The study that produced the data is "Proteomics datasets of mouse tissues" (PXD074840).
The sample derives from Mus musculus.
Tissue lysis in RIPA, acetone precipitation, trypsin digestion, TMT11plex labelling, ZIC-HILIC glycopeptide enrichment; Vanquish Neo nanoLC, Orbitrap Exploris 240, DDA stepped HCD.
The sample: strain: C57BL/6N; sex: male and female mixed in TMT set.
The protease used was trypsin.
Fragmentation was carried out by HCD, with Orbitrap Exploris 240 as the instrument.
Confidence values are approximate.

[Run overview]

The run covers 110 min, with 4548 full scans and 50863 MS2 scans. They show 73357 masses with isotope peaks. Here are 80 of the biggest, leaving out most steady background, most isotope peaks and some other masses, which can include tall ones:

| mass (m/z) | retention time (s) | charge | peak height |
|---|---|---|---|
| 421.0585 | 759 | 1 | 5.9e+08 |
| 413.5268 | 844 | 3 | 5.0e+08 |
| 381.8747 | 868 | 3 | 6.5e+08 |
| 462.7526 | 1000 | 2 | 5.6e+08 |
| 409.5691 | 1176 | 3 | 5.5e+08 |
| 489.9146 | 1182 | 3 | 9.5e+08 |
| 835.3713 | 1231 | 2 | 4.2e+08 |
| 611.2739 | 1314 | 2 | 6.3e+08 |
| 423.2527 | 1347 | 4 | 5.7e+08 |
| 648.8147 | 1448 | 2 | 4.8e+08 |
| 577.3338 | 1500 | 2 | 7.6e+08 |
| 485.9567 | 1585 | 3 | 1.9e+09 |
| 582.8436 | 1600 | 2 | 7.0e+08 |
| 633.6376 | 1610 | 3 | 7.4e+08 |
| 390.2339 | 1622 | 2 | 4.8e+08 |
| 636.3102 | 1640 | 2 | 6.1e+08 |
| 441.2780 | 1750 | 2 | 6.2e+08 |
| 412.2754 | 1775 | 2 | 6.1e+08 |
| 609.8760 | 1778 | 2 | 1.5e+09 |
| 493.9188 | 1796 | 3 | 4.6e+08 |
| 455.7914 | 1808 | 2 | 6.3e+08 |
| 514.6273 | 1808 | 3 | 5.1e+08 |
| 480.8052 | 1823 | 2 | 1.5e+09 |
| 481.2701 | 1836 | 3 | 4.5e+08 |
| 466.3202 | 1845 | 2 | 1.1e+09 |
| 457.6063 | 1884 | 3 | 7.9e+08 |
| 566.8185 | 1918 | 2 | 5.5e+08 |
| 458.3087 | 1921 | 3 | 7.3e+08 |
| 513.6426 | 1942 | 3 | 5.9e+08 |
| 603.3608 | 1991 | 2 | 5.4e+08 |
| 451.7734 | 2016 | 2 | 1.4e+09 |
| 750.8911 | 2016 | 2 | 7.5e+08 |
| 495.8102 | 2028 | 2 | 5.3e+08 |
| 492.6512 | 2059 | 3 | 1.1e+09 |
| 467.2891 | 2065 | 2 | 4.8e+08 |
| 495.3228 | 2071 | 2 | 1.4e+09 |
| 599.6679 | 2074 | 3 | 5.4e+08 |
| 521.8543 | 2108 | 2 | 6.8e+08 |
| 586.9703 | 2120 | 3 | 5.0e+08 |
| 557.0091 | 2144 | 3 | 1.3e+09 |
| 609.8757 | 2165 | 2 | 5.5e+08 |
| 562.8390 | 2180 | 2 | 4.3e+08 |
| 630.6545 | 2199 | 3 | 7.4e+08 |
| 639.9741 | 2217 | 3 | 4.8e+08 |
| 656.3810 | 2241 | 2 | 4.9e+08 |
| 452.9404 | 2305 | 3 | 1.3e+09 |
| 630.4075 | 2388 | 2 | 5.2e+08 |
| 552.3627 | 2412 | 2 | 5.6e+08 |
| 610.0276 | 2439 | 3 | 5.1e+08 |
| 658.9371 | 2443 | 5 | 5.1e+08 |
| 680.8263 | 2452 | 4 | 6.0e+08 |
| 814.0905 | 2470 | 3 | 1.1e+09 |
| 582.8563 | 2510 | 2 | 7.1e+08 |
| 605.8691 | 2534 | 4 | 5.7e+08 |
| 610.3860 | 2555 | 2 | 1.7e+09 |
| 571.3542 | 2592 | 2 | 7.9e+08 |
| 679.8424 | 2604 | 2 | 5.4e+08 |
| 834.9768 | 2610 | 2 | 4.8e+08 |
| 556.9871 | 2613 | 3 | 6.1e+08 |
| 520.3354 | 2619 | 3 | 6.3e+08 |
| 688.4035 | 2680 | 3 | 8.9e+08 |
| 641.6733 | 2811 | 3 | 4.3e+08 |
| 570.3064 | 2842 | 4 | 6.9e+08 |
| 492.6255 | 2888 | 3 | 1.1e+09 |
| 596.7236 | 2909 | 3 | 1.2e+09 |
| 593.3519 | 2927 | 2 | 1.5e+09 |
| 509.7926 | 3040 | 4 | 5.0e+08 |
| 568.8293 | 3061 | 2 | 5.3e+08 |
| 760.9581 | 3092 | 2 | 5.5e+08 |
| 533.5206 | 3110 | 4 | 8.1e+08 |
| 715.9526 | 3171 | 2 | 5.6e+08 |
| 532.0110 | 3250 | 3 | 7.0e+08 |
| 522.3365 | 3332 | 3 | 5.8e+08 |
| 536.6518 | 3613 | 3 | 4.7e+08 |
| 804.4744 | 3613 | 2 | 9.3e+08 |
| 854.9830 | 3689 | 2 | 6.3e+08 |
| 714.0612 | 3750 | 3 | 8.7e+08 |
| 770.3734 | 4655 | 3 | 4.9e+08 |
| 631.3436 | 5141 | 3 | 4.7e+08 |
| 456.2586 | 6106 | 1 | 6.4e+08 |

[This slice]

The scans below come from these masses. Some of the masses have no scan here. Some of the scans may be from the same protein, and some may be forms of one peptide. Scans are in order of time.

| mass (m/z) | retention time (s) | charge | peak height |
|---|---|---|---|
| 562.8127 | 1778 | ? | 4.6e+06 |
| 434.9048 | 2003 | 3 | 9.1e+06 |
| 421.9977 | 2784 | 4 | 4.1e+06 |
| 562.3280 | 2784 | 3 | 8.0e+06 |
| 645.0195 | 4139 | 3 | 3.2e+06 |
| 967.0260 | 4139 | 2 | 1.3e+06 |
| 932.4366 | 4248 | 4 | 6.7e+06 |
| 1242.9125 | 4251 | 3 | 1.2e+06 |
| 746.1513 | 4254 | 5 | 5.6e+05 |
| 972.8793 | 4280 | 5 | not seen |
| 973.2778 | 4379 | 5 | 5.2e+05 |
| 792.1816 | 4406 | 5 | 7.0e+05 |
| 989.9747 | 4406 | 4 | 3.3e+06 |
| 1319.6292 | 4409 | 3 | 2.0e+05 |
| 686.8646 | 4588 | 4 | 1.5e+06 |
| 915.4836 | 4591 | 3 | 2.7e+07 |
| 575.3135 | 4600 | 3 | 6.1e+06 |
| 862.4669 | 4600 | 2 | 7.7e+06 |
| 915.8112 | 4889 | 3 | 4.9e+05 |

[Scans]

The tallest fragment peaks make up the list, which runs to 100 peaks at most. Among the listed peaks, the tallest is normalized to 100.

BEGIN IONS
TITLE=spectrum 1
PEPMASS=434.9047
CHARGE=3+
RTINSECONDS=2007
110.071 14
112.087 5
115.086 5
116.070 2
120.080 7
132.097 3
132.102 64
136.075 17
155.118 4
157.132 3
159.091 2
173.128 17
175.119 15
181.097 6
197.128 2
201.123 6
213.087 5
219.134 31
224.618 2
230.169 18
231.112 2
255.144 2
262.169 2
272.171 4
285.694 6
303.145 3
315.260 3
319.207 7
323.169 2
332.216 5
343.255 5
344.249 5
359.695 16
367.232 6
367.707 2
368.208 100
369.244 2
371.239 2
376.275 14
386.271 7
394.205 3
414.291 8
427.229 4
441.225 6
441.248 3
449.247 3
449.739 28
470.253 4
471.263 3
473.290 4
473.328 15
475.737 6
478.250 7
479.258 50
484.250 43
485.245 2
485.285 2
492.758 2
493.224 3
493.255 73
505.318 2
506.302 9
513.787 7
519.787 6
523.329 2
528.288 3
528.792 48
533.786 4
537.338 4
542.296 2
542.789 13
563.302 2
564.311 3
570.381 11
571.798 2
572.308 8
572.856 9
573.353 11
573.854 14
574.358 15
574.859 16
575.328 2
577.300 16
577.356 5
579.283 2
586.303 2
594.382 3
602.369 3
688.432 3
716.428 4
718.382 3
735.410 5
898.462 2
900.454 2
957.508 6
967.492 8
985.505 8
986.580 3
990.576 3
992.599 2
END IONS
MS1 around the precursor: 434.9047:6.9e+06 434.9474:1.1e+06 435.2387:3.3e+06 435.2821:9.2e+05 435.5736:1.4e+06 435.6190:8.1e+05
Putative peptide: (+229.16)-RHPDYSVSL 99%
From: Albumin (Alb, P07724)
Fragment ions:
110.071 immonium H
112.087 immonium R-NH3
132.102 y1
136.075 immonium Y
201.123 y2-H2O
213.087 internal PD
219.134 y2
230.169 intact tag
262.169 b2²⁺
359.695 b4-NH3²⁺
368.208 b4²⁺
386.271 b1
441.225 b5-NH3²⁺
449.739 b5²⁺
484.250 b6-H2O²⁺
493.255 b6²⁺
505.318 b2-H2O
506.302 b2-NH3
523.329 b2
533.786 b7-H2O²⁺
542.789 b7²⁺
577.300 b8-H2O²⁺
586.303 b8²⁺
602.369 b3-H2O
718.382 b4-NH3
735.410 b4
957.508 a6
967.492 b6-H2O
985.505 b6

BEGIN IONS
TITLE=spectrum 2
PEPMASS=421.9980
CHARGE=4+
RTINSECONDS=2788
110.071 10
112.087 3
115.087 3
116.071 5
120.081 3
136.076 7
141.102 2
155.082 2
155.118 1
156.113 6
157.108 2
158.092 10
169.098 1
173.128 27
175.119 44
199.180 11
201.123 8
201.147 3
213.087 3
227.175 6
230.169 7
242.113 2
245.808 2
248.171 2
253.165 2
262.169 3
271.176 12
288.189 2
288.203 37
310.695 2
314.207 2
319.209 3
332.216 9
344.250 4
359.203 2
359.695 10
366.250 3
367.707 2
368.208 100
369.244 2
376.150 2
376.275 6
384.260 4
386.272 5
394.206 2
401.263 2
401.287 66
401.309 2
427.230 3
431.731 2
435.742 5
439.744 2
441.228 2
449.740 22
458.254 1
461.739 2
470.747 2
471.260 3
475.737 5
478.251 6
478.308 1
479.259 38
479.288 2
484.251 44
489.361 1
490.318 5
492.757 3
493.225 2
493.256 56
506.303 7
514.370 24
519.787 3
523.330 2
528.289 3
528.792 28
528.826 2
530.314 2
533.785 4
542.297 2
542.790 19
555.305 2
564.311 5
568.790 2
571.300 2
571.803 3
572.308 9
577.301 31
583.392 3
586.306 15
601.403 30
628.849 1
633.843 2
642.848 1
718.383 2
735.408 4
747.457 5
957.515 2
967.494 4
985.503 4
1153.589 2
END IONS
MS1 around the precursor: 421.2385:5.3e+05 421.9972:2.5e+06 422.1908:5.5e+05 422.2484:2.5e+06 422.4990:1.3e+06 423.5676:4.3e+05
Compared with scan 1, the neutral mass is about 382.27 Da heavier. The peaks in common include that scan's b2²⁺, b4, b4²⁺, b5²⁺, b6, b6²⁺, b7²⁺ and b8²⁺. Shifted by that mass: scan 1's y1 to 514.370 (y4 here), y2 to 601.403 (y5 here).
Putative peptide: (+229.16)-RHPDYSVSLLLR 99%
From: Albumin (Alb, P07724)
Fragment ions:
110.071 immonium H
112.087 immonium R-NH3
136.076 immonium Y
157.108 y1-H2O
158.092 y1-NH3
173.128 internal SL-CO
175.119 y1
199.180 internal LL-CO
201.123 internal SL
201.147 y3²⁺
213.087 internal PD
227.175 internal LL
230.169 intact tag
245.808 b4³⁺
253.165 b2-H2O²⁺
262.169 b2²⁺
271.176 y2-NH3
288.203 y2
310.695 b3²⁺
314.207 internal SLL
359.203 b4-H2O²⁺
359.695 b4-NH3²⁺
368.208 b4²⁺
376.150 internal PDY
384.260 y3-NH3
386.272 b1
401.287 y3
441.228 b5-NH3²⁺
449.740 b5²⁺
484.251 b6-H2O²⁺
493.256 b6²⁺
506.303 b2-NH3
514.370 y4
523.330 b2
533.785 b7-H2O²⁺
542.790 b7²⁺
577.301 b8-H2O²⁺
583.392 y5-H2O
586.306 b8²⁺
601.403 y5
633.843 b9-H2O²⁺
642.848 b9²⁺
718.383 b4-NH3
735.408 b4
957.515 a6
967.494 b6-H2O
985.503 b6
1153.589 b8-H2O

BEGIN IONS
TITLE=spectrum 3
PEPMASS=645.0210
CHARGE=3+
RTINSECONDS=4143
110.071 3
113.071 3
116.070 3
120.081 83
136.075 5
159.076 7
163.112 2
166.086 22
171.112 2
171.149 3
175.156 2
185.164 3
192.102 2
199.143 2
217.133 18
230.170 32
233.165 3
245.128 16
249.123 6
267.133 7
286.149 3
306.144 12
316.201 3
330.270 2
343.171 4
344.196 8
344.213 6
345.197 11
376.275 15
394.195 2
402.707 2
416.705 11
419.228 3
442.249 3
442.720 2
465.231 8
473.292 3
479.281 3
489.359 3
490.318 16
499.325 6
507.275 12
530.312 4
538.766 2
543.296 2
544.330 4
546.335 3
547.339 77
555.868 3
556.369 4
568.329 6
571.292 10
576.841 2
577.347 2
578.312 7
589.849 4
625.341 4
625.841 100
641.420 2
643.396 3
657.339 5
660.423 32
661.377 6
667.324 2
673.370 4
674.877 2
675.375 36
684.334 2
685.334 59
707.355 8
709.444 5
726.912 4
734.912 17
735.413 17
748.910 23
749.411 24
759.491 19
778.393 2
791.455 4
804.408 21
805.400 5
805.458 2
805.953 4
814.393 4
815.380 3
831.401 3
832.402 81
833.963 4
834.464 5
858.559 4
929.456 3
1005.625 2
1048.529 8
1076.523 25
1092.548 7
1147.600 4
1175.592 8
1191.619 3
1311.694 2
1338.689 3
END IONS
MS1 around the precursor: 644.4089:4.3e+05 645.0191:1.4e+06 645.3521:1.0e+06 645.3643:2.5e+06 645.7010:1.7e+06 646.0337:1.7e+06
Putative peptide: (+229.16)-NYAEAK(+229.16)DVFLGTF 99%
From: Albumin (Alb, P07724)
Fragment ions:
120.081 immonium F
136.075 immonium Y
166.086 y1
230.170 intact tag
249.123 y2-H2O
267.133 y2
306.144 y3-H2O
344.213 b1
419.228 y4-H2O
479.281 a2
507.275 b2
544.330 internal AK(+229.16)D
568.329 b6²⁺
578.312 b3
625.841 b7²⁺
643.396 internal AK(+229.16)DV
673.370 internal EAK(+229.16)D
675.375 b8²⁺
707.355 b4
748.910 b9²⁺
749.411 b9²⁺ M+1
778.393 b5
805.458 b10²⁺
805.953 b10²⁺ M+1
833.963 b11²⁺
834.464 b11²⁺ M+1

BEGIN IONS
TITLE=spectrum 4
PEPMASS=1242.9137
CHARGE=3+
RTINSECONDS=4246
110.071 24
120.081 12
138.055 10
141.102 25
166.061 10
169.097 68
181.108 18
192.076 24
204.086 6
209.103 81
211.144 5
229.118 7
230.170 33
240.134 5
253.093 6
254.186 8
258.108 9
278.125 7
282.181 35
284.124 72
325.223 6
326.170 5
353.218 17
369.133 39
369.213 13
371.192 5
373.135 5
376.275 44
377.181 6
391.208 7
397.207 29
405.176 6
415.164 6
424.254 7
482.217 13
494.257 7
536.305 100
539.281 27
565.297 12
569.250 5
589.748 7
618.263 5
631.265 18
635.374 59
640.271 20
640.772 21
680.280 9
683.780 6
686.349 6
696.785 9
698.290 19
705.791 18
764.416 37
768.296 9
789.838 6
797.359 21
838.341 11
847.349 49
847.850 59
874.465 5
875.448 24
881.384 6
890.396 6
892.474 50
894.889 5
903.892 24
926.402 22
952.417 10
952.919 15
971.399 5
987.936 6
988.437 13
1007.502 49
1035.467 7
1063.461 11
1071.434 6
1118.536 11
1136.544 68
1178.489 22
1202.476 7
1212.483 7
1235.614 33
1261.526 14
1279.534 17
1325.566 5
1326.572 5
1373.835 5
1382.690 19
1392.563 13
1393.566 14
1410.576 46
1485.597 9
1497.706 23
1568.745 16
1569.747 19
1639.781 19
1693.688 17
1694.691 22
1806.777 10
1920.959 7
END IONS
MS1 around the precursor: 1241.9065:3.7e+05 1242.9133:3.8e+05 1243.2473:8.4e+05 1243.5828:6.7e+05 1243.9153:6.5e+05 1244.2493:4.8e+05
Putative peptide: AHC(+57.02)LSEVEHDTMPADLPAIAADFVEDQEVC(+57.02)K(+229.16) 99%
From: Albumin (Alb, P07724)
Fragment ions:
110.071 immonium H
120.081 immonium F
141.102 internal PA-CO
169.097 internal PA
181.108 a2
209.103 b2
211.144 internal LP
229.118 internal EV
230.170 intact tag
253.093 internal HD
258.108 internal QE
282.181 internal LPA
284.124 internal PAD
326.170 internal DLP
353.218 internal PAIA
369.133 b3
371.192 internal IAAD
373.135 internal EDQ
376.275 y1
397.207 internal PADL
405.176 internal AADF
415.164 internal MPAD
424.254 internal PAIAA
482.217 b4
494.257 internal PADLP
536.305 y2
539.281 internal PAIAAD
565.297 internal PADLPA
569.250 b5
589.748 b10²⁺
631.265 b11-H2O²⁺
635.374 y3
640.271 b11²⁺
640.772 b11²⁺ M+1
680.280 b6-H2O
696.785 b12-H2O²⁺
698.290 b6
705.791 b12²⁺
764.416 y4
789.838 b14²⁺
797.359 b7
838.341 b15-H2O²⁺
847.349 b15²⁺
847.850 b15²⁺ M+1
874.465 y5-H2O
875.448 y5-NH3
892.474 y5
894.889 b16-H2O²⁺
903.892 b16²⁺
926.402 b8
952.417 b17²⁺
952.919 b17²⁺ M+1
987.936 b18²⁺
988.437 b18²⁺ M+1
1007.502 y6
1035.467 b19-H2O²⁺
1063.461 b9
1118.536 y7-H2O
1136.544 y7
1178.489 b10
1235.614 y8
1261.526 b11-H2O
1279.534 b11
1382.690 y9
1392.563 b12-H2O
1393.566 b12-H2O M+1
1410.576 b12
1497.706 y10
1568.745 y11
1569.747 y11 M+1
1639.781 y12
1693.688 b15
1694.691 b15 M+1
1806.777 b16
1920.959 y15

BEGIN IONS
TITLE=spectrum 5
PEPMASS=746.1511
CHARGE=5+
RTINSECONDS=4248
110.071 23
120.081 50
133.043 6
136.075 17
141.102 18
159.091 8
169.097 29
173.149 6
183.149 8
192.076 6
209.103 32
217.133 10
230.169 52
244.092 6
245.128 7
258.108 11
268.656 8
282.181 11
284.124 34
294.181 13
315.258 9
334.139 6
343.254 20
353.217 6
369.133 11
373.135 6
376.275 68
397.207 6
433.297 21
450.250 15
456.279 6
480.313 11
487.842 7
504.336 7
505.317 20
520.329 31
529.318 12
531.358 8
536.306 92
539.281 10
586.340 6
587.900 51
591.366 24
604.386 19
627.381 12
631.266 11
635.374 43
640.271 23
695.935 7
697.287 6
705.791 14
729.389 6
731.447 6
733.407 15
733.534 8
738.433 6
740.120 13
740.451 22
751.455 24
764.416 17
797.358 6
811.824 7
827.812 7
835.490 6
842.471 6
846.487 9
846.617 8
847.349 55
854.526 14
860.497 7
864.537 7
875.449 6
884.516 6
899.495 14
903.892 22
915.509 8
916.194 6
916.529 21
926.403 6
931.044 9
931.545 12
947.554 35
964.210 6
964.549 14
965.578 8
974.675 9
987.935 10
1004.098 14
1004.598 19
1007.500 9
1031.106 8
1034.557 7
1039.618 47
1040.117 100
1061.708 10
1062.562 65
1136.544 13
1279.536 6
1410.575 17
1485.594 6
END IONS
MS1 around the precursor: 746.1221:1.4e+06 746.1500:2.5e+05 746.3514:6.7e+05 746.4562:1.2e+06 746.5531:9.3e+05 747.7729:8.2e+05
Same neutral mass as scan 4, in a different charge state and at about the same time. The peaks in common include scan 4's b16²⁺, b18²⁺, y1, y2, y3, y4, y6 and y7.
Putative peptide: AHC(+57.02)LSEVEHDTMPADLPAIAADFVEDQEVC(+57.02)K(+229.16) 99%
From: Albumin (Alb, P07724)
Fragment ions:
110.071 immonium H
120.081 immonium F
133.043 immonium C(cam)
209.103 b2
230.169 intact tag
258.108 internal AAD
268.656 y2²⁺
282.181 internal LPA
284.124 internal PAD
334.139 internal ADF
353.217 internal PAIA
369.133 b3
373.135 internal EDQ
376.275 y1
397.207 internal PADL
536.306 y2
539.281 internal PAIAAD
631.266 b11-H2O²⁺
635.374 y3
640.271 b11²⁺
705.791 b12²⁺
764.416 y4
797.358 b7
847.349 b15²⁺
875.449 y5-NH3
903.892 b16²⁺
926.403 b8
987.935 b18²⁺
1007.500 y6
1136.544 y7
1279.536 b11
1410.575 b12

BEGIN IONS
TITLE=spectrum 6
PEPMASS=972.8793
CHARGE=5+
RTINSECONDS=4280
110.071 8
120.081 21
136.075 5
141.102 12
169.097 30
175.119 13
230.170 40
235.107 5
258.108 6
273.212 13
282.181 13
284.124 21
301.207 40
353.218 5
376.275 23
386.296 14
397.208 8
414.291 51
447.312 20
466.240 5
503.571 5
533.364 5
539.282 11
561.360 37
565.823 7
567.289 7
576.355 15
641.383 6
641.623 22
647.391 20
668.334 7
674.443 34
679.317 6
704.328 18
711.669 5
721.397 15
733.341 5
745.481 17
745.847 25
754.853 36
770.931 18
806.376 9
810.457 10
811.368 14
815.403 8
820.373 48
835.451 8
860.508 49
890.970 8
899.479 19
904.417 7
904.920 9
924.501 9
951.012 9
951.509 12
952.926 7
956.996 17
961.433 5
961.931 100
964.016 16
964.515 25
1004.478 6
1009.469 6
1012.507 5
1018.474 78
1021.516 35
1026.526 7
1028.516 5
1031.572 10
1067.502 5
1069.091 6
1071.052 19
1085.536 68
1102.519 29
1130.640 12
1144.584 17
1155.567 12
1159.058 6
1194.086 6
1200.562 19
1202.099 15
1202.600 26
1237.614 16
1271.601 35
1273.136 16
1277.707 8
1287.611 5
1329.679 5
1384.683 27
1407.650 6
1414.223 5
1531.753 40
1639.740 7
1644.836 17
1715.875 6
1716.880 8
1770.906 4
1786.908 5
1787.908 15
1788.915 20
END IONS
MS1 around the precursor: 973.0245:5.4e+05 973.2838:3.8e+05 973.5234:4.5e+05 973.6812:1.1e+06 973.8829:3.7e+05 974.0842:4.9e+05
Putative peptide: no reliable match

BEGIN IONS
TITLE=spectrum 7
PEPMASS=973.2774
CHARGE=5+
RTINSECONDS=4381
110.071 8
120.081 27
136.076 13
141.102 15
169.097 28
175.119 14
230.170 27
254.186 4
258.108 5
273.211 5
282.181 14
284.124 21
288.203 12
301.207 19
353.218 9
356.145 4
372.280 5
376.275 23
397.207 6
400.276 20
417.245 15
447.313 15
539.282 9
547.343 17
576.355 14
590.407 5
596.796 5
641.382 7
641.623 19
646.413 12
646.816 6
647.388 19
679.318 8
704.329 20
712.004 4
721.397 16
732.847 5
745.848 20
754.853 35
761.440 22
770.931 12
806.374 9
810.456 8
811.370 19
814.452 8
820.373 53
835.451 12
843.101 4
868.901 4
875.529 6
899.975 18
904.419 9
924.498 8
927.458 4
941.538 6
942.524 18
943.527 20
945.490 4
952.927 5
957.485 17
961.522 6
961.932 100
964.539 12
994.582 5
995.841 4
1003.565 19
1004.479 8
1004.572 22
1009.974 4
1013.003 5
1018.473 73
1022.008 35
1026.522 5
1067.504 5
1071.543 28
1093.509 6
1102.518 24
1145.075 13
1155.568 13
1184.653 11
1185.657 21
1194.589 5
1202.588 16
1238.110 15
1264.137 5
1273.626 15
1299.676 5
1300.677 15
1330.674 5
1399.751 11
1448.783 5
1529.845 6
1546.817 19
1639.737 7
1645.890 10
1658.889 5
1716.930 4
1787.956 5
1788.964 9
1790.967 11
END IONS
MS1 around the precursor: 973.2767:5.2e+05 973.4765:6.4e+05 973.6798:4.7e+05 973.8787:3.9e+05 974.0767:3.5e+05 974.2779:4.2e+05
Putative peptide: (+229.16)-AHC(+57.02)LSEVEHDTMPADLPAIAADFVEDQ(+0.98)EVC(+57.02)K(+229.16)NYAEAK(+229.16) 98%
From: Albumin (Alb, P07724)
Fragment ions:
110.071 immonium H
120.081 immonium F
136.076 immonium Y
141.102 internal PA-CO
169.097 internal PA
230.170 intact tag
258.108 internal AAD
273.211 a1
282.181 internal LPA
284.124 internal PAD
301.207 b1
353.218 internal PAIA
376.275 y1
397.207 internal PADL
447.313 y2
539.282 internal PAIAAD
576.355 y3
641.382 y7²⁺
641.623 b15³⁺
646.816 b9²⁺
647.388 y4
679.318 b16³⁺
704.329 b10²⁺
721.397 y8²⁺
745.848 b11-H2O²⁺
754.853 b11²⁺
770.931 y9²⁺
810.456 y5
811.370 b12-H2O²⁺
820.373 b12²⁺
835.451 y10²⁺
868.901 b13²⁺
899.975 y11²⁺
904.419 b14²⁺
924.498 y6
927.458 b6
952.927 b15-H2O²⁺
957.485 y12²⁺
961.932 b15²⁺
1013.003 y13-H2O²⁺
1018.473 b16²⁺
1022.008 y13²⁺
1026.522 b7
1071.543 y14²⁺
1093.509 b18-H2O²⁺
1102.518 b18²⁺
1145.075 y15²⁺
1155.568 b8
1194.589 b20²⁺
1202.588 y16²⁺
1238.110 y17²⁺
1273.626 y18²⁺
1639.737 b12

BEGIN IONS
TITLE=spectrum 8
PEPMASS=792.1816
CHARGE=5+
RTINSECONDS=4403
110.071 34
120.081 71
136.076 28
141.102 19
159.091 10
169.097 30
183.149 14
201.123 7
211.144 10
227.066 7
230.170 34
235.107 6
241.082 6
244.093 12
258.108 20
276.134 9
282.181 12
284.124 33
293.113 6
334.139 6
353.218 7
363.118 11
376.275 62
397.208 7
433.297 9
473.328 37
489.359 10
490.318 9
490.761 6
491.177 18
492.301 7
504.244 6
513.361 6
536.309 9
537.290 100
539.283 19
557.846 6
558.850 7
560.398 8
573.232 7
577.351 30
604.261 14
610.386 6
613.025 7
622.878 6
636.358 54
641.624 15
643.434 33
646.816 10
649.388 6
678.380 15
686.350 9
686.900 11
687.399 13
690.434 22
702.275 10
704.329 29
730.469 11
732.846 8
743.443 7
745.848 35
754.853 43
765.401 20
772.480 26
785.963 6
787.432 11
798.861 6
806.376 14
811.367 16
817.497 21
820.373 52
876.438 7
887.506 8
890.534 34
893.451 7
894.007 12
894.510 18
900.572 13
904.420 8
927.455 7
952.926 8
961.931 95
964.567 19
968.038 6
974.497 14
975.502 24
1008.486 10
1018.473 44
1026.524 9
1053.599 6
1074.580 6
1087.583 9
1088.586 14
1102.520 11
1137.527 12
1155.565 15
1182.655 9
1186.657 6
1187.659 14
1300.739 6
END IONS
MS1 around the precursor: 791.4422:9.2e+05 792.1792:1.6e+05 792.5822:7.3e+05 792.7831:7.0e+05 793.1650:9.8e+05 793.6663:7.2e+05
Putative peptide: none found

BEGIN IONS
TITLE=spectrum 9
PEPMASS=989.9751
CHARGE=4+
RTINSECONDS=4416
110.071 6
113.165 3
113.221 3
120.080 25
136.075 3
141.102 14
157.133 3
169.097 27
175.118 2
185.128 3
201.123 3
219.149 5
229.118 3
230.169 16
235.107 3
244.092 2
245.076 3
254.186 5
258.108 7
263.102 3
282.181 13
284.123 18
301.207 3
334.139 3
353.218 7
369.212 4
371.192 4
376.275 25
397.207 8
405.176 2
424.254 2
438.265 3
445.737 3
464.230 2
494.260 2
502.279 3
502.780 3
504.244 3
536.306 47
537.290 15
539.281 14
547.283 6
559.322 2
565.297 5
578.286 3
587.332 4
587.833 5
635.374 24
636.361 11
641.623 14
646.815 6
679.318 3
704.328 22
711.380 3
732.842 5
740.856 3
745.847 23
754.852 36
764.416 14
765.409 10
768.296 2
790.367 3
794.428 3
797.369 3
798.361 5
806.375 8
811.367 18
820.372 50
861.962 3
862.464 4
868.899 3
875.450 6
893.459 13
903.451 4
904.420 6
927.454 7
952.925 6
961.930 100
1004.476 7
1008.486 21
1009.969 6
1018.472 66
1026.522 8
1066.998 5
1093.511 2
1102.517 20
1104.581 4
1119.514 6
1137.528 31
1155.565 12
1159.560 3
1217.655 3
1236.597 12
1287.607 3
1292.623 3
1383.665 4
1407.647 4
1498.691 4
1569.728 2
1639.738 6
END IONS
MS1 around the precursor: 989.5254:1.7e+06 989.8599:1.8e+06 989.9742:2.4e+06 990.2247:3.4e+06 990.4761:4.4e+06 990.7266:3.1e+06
Against scan 4, this peptide measures about 230.15 Da heavier. Recurring here: scan 4's y1, y2, y3 and y4.
Putative peptide: (+229.16)-AHC(+57.02)LSEVEHDTMPADLPAIAADFVEDQ(+0.98)EVC(+57.02)K(+229.16) 99%
From: Albumin (Alb, P07724)
Fragment ions:
110.071 immonium H
120.080 immonium F
141.102 internal PA-CO
157.133 internal AI-CO
169.097 internal PA
185.128 internal AI
201.123 internal LS
229.118 internal EV
230.169 intact tag
235.107 internal DF-CO
245.076 internal ED
258.108 internal AAD
263.102 internal DF
282.181 internal LPA
284.123 internal PAD
301.207 b1
334.139 internal ADF
353.218 internal PAIA
371.192 internal IAAD
376.275 y1
397.207 internal PADL
405.176 internal AADF
424.254 internal PAIAA
438.265 b2
464.230 b6²⁺
494.260 internal PADLP
536.306 y2
539.281 internal PAIAAD
565.297 internal PADLPA
578.286 b8²⁺
635.374 y3
641.623 b15³⁺
646.815 b9²⁺
679.318 b16³⁺
704.328 b10²⁺
711.380 b4
745.847 b11-H2O²⁺
754.852 b11²⁺
764.416 y4
811.367 b12-H2O²⁺
820.372 b12²⁺
868.899 b13²⁺
875.450 y5-H2O
893.459 y5
904.420 b14²⁺
927.454 b6
952.925 b15-H2O²⁺
961.930 b15²⁺
1008.486 y6
1018.472 b16²⁺
1026.522 b7
1066.998 b17²⁺
1093.511 b18-H2O²⁺
1102.517 b18²⁺
1119.514 y7-H2O
1137.528 y7
1155.565 b8
1236.597 y8
1287.607 b22²⁺
1292.623 b9
1383.665 y9
1407.647 b10
1498.691 y10
1569.728 y11
1639.738 b12

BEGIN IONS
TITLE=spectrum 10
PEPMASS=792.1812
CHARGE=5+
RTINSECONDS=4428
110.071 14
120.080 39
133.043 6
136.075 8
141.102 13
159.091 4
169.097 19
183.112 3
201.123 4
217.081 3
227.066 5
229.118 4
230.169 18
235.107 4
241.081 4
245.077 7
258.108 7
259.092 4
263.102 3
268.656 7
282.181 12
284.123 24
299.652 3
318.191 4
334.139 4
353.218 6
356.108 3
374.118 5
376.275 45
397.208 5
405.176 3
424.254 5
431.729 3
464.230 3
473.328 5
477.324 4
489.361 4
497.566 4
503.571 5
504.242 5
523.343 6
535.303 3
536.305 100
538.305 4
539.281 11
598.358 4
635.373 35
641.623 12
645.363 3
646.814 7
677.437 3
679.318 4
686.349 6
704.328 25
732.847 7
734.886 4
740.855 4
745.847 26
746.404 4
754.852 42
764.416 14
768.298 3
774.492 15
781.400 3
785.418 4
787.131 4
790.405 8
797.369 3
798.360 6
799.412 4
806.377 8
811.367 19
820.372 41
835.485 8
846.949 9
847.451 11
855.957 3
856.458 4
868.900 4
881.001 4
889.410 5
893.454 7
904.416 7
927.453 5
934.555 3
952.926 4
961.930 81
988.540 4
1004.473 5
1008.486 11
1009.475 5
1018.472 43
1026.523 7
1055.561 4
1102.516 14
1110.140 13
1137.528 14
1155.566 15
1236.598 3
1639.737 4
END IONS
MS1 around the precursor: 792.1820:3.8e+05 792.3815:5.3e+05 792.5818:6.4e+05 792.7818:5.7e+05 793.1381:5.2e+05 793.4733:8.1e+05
The same neutral mass as scan 9, at another charge and at about the same time. Recurring here: scan 9's y1, y2, y3, y4, y5, y6, y7 and y8.
Putative peptide: (+229.16)-AHC(+57.02)LSEVEHDTMPADLPAIAADFVEDQ(+0.98)EVC(+57.02)K(+229.16) 99%
From: Albumin (Alb, P07724)
Fragment ions:
110.071 immonium H
120.080 immonium F
133.043 immonium C(cam)
141.102 internal PA-CO
169.097 internal PA
183.112 internal LS-H2O
201.123 internal LS
217.081 internal SE
227.066 internal ED-H2O
229.118 internal EV
230.169 intact tag
235.107 internal DF-CO
241.081 internal Q(+0.98)E-H2O
245.077 internal ED
258.108 internal AAD
259.092 internal Q(+0.98)E
263.102 internal DF
268.656 y2²⁺
282.181 internal LPA
284.123 internal PAD
299.652 b3²⁺
318.191 y3²⁺
334.139 internal ADF
353.218 internal PAIA
356.108 internal EDQ(+0.98)-H2O
374.118 internal EDQ(+0.98)
376.275 y1
397.208 internal PADL
405.176 internal AADF
424.254 internal PAIAA
464.230 b6²⁺
503.571 b11³⁺
536.305 y2
539.281 internal PAIAAD
635.373 y3
641.623 b15³⁺
646.814 b9²⁺
679.318 b16³⁺
704.328 b10²⁺
745.847 b11-H2O²⁺
746.404 y4-H2O
754.852 b11²⁺
764.416 y4
811.367 b12-H2O²⁺
820.372 b12²⁺
868.900 b13²⁺
893.454 y5
904.416 b14²⁺
927.453 b6
952.926 b15-H2O²⁺
961.930 b15²⁺
1008.486 y6
1009.475 b16-H2O²⁺
1018.472 b16²⁺
1026.523 b7
1102.516 b18²⁺
1137.528 y7
1155.566 b8
1236.598 y8
1639.737 b12

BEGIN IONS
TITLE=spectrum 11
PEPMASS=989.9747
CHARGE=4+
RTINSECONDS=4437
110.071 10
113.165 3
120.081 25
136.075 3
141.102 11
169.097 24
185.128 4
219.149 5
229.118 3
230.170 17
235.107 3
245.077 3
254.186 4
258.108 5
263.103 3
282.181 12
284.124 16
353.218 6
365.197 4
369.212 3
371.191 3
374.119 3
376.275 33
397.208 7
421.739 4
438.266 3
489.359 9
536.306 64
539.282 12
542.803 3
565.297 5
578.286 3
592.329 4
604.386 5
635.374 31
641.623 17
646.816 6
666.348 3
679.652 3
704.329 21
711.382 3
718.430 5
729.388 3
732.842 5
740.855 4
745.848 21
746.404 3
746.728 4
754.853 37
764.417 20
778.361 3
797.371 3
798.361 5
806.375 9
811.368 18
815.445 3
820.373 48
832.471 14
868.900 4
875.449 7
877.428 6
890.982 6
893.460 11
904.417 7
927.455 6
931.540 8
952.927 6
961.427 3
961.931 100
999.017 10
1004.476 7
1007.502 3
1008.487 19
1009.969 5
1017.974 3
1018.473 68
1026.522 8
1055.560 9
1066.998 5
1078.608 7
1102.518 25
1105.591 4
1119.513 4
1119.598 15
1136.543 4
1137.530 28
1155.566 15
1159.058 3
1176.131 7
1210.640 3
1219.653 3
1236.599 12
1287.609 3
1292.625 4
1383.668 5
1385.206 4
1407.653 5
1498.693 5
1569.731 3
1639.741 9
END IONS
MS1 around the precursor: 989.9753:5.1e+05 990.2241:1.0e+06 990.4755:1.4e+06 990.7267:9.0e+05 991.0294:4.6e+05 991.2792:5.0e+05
The same neutral mass as scan 10, in a different charge state and at about the same time. Recurring here: scan 10's y1, y2, y3, y4, y5, y6, y7 and y8.
Putative peptide: (+229.16)-AHC(+57.02)LSEVEHDTMPADLPAIAADFVEDQ(+0.98)EVC(+57.02)K(+229.16) 99%
From: Albumin (Alb, P07724)
Fragment ions:
110.071 immonium H
120.081 immonium F
141.102 internal PA-CO
169.097 internal PA
185.128 internal AI
229.118 internal EV
230.170 intact tag
235.107 internal DF-CO
245.077 internal ED
258.108 internal AAD
263.103 internal DF
282.181 internal LPA
284.124 internal PAD
353.218 internal PAIA
371.191 internal IAAD
374.119 internal EDQ(+0.98)
376.275 y1
397.208 internal PADL
438.266 b2
536.306 y2
539.282 internal PAIAAD
565.297 internal PADLPA
578.286 b8²⁺
635.374 y3
641.623 b15³⁺
646.816 b9²⁺
704.329 b10²⁺
711.382 b4
745.848 b11-H2O²⁺
746.404 y4-H2O
754.853 b11²⁺
764.417 y4
811.368 b12-H2O²⁺
820.373 b12²⁺
868.900 b13²⁺
875.449 y5-H2O
877.428 y13²⁺
893.460 y5
904.417 b14²⁺
927.455 b6
952.927 b15-H2O²⁺
961.931 b15²⁺
1008.487 y6
1018.473 b16²⁺
1026.522 b7
1066.998 b17²⁺
1102.518 b18²⁺
1119.513 y7-H2O
1137.530 y7
1155.566 b8
1159.058 b19²⁺
1236.599 y8
1287.609 b22²⁺
1292.625 b9
1383.668 y9
1407.653 b10
1498.693 y10
1569.731 y11
1639.741 b12

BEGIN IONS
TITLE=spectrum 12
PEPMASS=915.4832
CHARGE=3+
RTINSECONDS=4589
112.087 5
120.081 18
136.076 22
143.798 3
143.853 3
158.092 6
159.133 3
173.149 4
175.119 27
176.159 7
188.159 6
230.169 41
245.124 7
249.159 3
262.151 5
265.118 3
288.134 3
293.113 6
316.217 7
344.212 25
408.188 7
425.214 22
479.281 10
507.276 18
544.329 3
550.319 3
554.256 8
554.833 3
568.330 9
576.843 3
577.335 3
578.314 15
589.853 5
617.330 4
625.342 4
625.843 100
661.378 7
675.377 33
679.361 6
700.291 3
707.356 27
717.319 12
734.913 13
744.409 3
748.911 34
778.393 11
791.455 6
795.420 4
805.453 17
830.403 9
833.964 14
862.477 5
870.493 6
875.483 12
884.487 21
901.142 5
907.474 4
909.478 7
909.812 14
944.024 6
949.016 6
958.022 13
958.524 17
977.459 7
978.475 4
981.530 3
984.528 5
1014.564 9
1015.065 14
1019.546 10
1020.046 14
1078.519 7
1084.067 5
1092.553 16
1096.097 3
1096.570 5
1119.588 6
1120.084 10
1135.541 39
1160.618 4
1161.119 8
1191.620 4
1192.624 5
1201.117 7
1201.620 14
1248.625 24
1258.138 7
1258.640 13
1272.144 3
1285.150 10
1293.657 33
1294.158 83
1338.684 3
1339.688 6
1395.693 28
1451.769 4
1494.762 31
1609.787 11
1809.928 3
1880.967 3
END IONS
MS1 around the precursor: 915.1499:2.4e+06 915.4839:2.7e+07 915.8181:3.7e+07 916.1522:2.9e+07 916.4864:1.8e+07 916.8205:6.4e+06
Compared with scan 3, this peptide measures about 811.39 Da heavier. Recurring here: that scan's b4, b5, b6²⁺, b7²⁺, b8²⁺, b9²⁺, b10²⁺ and b11²⁺. Moved by the same mass: that scan's y2 to 1078.519 (y8 here).
Putative peptide: (+229.16)-NYAEAK(+229.16)DVFLGTFLYEYSR 99%
From: Albumin (Alb, P07724)
Fragment ions:
112.087 immonium R-NH3
120.081 immonium F
136.076 immonium Y
158.092 y1-NH3
175.119 y1
230.169 intact tag
245.124 y2-NH3
262.151 y2
265.118 internal YE-CO
293.113 internal YE
316.217 a1
344.212 b1
408.188 y3-NH3
425.214 y3
479.281 a2
507.276 b2
544.329 internal AK(+229.16)D
550.319 a3
554.256 y4
568.330 b6²⁺
578.314 b3
617.330 b7-NH3²⁺
625.843 b7²⁺
675.377 b8²⁺
679.361 a4
700.291 y5-NH3
707.356 b4
717.319 y5
748.911 b9²⁺
778.393 b5
805.453 b10²⁺
830.403 y6
833.964 b11²⁺
875.483 b12-H2O²⁺
884.487 b12²⁺
909.478 precursor-H2O³⁺
909.812 precursor-NH3³⁺
949.016 b13-H2O²⁺
958.022 b13²⁺
958.524 b13²⁺ M+1
1014.564 b14²⁺
1015.065 b14²⁺ M+1
1019.546 y15²⁺
1020.046 y15²⁺ M+1
1078.519 y8
1084.067 y16²⁺
1096.097 b15²⁺
1119.588 y17²⁺
1120.084 y17²⁺ M+1
1135.541 y9
1160.618 b16²⁺
1161.119 b16²⁺ M+1
1201.117 y18²⁺
1201.620 y18²⁺ M+1
1248.625 y10
1395.693 y11
1494.762 y12
1609.787 y13

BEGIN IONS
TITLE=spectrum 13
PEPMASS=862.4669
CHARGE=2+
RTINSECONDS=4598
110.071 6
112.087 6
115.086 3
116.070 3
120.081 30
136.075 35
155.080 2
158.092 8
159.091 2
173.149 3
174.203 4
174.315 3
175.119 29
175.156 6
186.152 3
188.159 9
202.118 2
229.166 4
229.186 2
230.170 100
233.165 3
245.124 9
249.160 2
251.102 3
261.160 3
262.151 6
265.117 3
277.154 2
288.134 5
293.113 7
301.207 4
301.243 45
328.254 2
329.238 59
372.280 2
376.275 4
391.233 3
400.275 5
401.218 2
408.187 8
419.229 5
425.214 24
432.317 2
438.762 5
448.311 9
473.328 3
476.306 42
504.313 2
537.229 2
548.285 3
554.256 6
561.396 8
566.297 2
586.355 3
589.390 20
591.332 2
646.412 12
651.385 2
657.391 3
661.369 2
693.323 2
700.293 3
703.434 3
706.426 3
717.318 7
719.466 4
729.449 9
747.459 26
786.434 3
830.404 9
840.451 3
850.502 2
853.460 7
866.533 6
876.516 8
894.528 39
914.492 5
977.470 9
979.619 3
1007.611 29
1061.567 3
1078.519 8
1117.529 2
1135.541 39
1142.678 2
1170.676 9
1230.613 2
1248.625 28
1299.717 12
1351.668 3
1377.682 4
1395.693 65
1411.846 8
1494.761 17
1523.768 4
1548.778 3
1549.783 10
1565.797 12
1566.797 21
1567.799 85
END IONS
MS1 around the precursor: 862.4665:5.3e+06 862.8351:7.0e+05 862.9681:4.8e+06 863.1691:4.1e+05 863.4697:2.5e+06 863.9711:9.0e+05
Relative to scan 12, the neutral mass is about 1020.51 Da lighter. Shared peaks include scan 12's y3, y4, y5, y6, y8, y9, y10 and y11.
Putative peptide: (+229.16)-VFLGTFLYEYSR 99%
From: Albumin (Alb, P07724)
Fragment ions:
112.087 immonium R-NH3
120.081 immonium F
136.075 immonium Y
158.092 y1-NH3
175.119 y1
230.170 intact tag
233.165 internal FL-CO
245.124 y2-NH3
249.160 internal LY-CO
251.102 internal YS
261.160 internal FL
262.151 y2
265.117 internal YE-CO
277.154 internal LY
293.113 internal YE
301.243 a1
329.238 b1
408.187 y3-NH3
419.229 internal FLGT
425.214 y3
448.311 a2
476.306 b2
537.229 y4-NH3
554.256 y4
561.396 a3
589.390 b3
646.412 b4
700.293 y5-NH3
717.318 y5
719.466 a5
729.449 b5-H2O
747.459 b5
830.404 y6
853.460 precursor-H2O²⁺
866.533 a6
876.516 b6-H2O
894.528 b6
977.470 y7
979.619 a7
1007.611 b7
1078.519 y8
1117.529 y9-H2O
1135.541 y9
1142.678 a8
1170.676 b8
1230.613 y10-H2O
1248.625 y10
1299.717 b9
1377.682 y11-H2O
1395.693 y11

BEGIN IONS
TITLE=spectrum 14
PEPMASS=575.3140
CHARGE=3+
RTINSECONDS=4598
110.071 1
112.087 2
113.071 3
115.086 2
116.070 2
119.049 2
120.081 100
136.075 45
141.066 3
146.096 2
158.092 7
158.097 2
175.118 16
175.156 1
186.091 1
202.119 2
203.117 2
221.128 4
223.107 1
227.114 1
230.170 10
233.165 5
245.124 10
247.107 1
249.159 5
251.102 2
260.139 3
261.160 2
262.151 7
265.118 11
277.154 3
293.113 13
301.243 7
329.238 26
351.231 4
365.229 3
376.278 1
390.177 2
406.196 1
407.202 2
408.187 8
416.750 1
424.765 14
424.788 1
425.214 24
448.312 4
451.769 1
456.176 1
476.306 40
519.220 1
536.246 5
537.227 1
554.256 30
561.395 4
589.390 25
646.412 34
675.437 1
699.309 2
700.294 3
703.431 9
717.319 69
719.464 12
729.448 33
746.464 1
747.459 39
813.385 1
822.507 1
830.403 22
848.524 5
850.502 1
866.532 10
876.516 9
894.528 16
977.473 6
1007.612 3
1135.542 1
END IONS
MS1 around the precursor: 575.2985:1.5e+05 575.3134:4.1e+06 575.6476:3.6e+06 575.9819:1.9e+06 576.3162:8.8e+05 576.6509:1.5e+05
Same neutral mass as scan 13, in a different charge state and at about the same time. Recurring here: that scan's y1, y2, y3, y4, y5, y6, y7 and y9.
Putative peptide: (+229.16)-VFLGTFLYEYSR 99%
From: Albumin (Alb, P07724)
Fragment ions:
112.087 immonium R-NH3
120.081 immonium F
136.075 immonium Y
158.092 y1-NH3
175.118 y1
223.107 internal YS-CO
230.170 intact tag
233.165 internal FL-CO
245.124 y2-NH3
249.159 internal LY-CO
251.102 internal YS
261.160 internal FL
262.151 y2
265.118 internal YE-CO
277.154 internal LY
293.113 internal YE
301.243 a1
329.238 b1
406.196 internal LYE
407.202 y3-H2O
408.187 y3-NH3
425.214 y3
448.312 a2
456.176 internal YEY
476.306 b2
536.246 y4-H2O
537.227 y4-NH3
554.256 y4
561.395 a3
589.390 b3
646.412 b4
699.309 y5-H2O
700.294 y5-NH3
717.319 y5
719.464 a5
729.448 b5-H2O
747.459 b5
830.403 y6
866.532 a6
876.516 b6-H2O
894.528 b6
977.473 y7
1007.612 b7
1135.542 y9

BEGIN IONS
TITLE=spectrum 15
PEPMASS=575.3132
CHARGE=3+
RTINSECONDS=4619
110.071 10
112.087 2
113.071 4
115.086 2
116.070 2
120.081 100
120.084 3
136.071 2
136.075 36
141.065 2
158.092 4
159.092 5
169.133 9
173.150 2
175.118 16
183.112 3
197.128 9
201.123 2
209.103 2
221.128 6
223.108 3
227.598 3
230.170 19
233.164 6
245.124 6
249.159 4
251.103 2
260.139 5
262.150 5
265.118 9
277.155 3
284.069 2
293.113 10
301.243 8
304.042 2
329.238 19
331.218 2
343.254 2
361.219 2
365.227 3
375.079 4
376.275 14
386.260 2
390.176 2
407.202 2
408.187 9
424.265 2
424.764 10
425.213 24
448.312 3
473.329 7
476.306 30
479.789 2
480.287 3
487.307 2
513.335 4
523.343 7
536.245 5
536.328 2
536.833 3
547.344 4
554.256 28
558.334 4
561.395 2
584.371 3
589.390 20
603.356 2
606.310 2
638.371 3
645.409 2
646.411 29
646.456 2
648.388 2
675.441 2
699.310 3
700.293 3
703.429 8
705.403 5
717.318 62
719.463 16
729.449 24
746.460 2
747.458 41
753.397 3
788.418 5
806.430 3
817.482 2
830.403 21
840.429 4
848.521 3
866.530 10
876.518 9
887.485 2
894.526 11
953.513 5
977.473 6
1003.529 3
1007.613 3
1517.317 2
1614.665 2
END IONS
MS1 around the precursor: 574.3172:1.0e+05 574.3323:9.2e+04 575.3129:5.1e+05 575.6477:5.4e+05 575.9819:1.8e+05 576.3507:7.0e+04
Same neutral mass as scan 13, at another charge and at about the same time. The peaks in common include scan 13's b7, y1, y2, y3, y4, y5, y6 and y7.
Putative peptide: (+229.16)-VFLGTFLYEYSR 99%
From: Albumin (Alb, P07724)
Fragment ions:
112.087 immonium R-NH3
120.081 immonium F
136.075 immonium Y
158.092 y1-NH3
175.118 y1
223.108 internal YS-CO
230.170 intact tag
245.124 y2-NH3
249.159 internal LY-CO
251.103 internal YS
262.150 y2
265.118 internal YE-CO
277.155 internal LY
293.113 internal YE
301.243 a1
329.238 b1
407.202 y3-H2O
408.187 y3-NH3
425.213 y3
448.312 a2
476.306 b2
536.245 y4-H2O
554.256 y4
561.395 a3
589.390 b3
646.411 b4
699.310 y5-H2O
700.293 y5-NH3
717.318 y5
719.463 a5
729.449 b5-H2O
747.458 b5
830.403 y6
866.530 a6
876.518 b6-H2O
894.526 b6
977.473 y7
1007.613 b7

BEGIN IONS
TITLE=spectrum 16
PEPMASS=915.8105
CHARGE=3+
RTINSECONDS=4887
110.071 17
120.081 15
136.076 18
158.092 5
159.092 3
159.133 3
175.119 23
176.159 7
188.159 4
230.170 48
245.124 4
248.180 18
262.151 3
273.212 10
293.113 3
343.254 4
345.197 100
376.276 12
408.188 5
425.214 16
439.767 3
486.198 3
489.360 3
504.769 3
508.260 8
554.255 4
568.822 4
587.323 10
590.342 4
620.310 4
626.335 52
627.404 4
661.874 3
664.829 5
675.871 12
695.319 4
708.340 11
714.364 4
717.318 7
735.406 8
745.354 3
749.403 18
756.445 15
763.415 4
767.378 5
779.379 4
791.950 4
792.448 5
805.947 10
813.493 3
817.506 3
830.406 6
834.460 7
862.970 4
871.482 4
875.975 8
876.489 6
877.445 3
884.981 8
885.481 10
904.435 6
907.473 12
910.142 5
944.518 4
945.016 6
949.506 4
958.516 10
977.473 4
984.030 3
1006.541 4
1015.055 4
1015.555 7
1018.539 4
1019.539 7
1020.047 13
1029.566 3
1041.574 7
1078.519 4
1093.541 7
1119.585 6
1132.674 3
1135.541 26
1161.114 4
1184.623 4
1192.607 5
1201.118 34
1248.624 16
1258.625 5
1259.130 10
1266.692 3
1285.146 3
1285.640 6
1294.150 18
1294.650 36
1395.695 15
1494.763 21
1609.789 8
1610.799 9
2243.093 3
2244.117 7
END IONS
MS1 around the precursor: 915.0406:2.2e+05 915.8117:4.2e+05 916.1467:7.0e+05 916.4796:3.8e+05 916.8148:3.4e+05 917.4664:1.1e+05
Relative to scan 12, this peptide measures about 0.98 Da heavier. The peaks in common include scan 12's y9, y10, y11, y12, y13, y15²⁺, y17²⁺ and y18²⁺. Moved by the same mass, divided by the ion's charge: that scan's b1 to 345.197, b2 to 508.260, b4 to 708.340, b5 to 779.379, b6²⁺ to 568.822.
Putative peptide: (+229.16)-N(+0.98)YAEAK(+229.16)DVFLGTFLYEYSR 99%
From: Albumin (Alb, P07724)
Fragment ions:
120.081 immonium F
136.076 immonium Y
158.092 y1-NH3
175.119 y1
230.170 intact tag
245.124 y2-NH3
262.151 y2
293.113 internal YE
345.197 b1
408.188 y3-NH3
425.214 y3
508.260 b2
554.255 y4
568.822 b6²⁺
626.335 b7²⁺
675.871 b8²⁺
708.340 b4
717.318 y5
749.403 b9²⁺
779.379 b5
805.947 b10²⁺
830.406 y6
834.460 b11²⁺
875.975 b12-H2O²⁺
884.981 b12²⁺
885.481 b12²⁺ M+1
910.142 precursor-NH3³⁺
949.506 b13-H2O²⁺
958.516 b13²⁺
977.473 y7
984.030 y14²⁺
1006.541 b14-NH3²⁺
1015.055 b14²⁺
1015.555 b14²⁺ M+1
1019.539 y15²⁺
1020.047 y15²⁺ M+1
1078.519 y8
1119.585 y17²⁺
1135.541 y9
1161.114 b16²⁺
1192.607 y18-NH3²⁺
1201.118 y18²⁺
1248.624 y10
1395.695 y11
1494.763 y12
1609.789 y13
1610.799 y13 M+1

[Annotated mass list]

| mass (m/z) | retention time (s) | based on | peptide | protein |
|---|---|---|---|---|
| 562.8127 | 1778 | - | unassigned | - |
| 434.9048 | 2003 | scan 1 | (+229.16)-RHPDYSVSL | Alb |
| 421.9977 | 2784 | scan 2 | (+229.16)-RHPDYSVSLLLR | Alb |
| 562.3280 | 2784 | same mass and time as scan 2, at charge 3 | (+229.16)-RHPDYSVSLLLR | Alb |
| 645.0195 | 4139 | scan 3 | (+229.16)-NYAEAK(+229.16)DVFLGTF | Alb |
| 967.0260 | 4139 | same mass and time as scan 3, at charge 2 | (+229.16)-NYAEAK(+229.16)DVFLGTF | Alb |
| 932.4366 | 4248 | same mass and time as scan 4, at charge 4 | AHC(+57.02)LSEVEHDTMPADLPAIAADFVEDQEVC(+57.02)K(+229.16) | Alb |
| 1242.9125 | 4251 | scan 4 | AHC(+57.02)LSEVEHDTMPADLPAIAADFVEDQEVC(+57.02)K(+229.16) | Alb |
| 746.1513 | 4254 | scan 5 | AHC(+57.02)LSEVEHDTMPADLPAIAADFVEDQEVC(+57.02)K(+229.16) | Alb |
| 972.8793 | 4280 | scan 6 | unassigned | - |
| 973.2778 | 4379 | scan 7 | (+229.16)-AHC(+57.02)LSEVEHDTMPADLPAIAADFVEDQ(+0.98)EVC(+57.02)K(+229.16)NYAEAK(+229.16) | Alb |
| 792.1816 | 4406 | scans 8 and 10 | (+229.16)-AHC(+57.02)LSEVEHDTMPADLPAIAADFVEDQ(+0.98)EVC(+57.02)K(+229.16) | Alb |
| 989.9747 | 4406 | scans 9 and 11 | (+229.16)-AHC(+57.02)LSEVEHDTMPADLPAIAADFVEDQ(+0.98)EVC(+57.02)K(+229.16) | Alb |
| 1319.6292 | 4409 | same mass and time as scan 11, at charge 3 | (+229.16)-AHC(+57.02)LSEVEHDTMPADLPAIAADFVEDQ(+0.98)EVC(+57.02)K(+229.16) | Alb |
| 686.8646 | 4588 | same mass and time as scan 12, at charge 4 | (+229.16)-NYAEAK(+229.16)DVFLGTFLYEYSR | Alb |
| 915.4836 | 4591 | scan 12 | (+229.16)-NYAEAK(+229.16)DVFLGTFLYEYSR | Alb |
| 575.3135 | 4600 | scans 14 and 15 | (+229.16)-VFLGTFLYEYSR | Alb |
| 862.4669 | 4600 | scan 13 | (+229.16)-VFLGTFLYEYSR | Alb |
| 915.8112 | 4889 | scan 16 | (+229.16)-N(+0.98)YAEAK(+229.16)DVFLGTFLYEYSR | Alb |

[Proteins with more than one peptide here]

- Scans 1, 2, 3, 4, 5, 7, 9, 10, 11, 12, 13, 14, 15 and 16: 7 peptides of Albumin (Alb, P07724). These scans cover residues 311-372 of its 608 residues.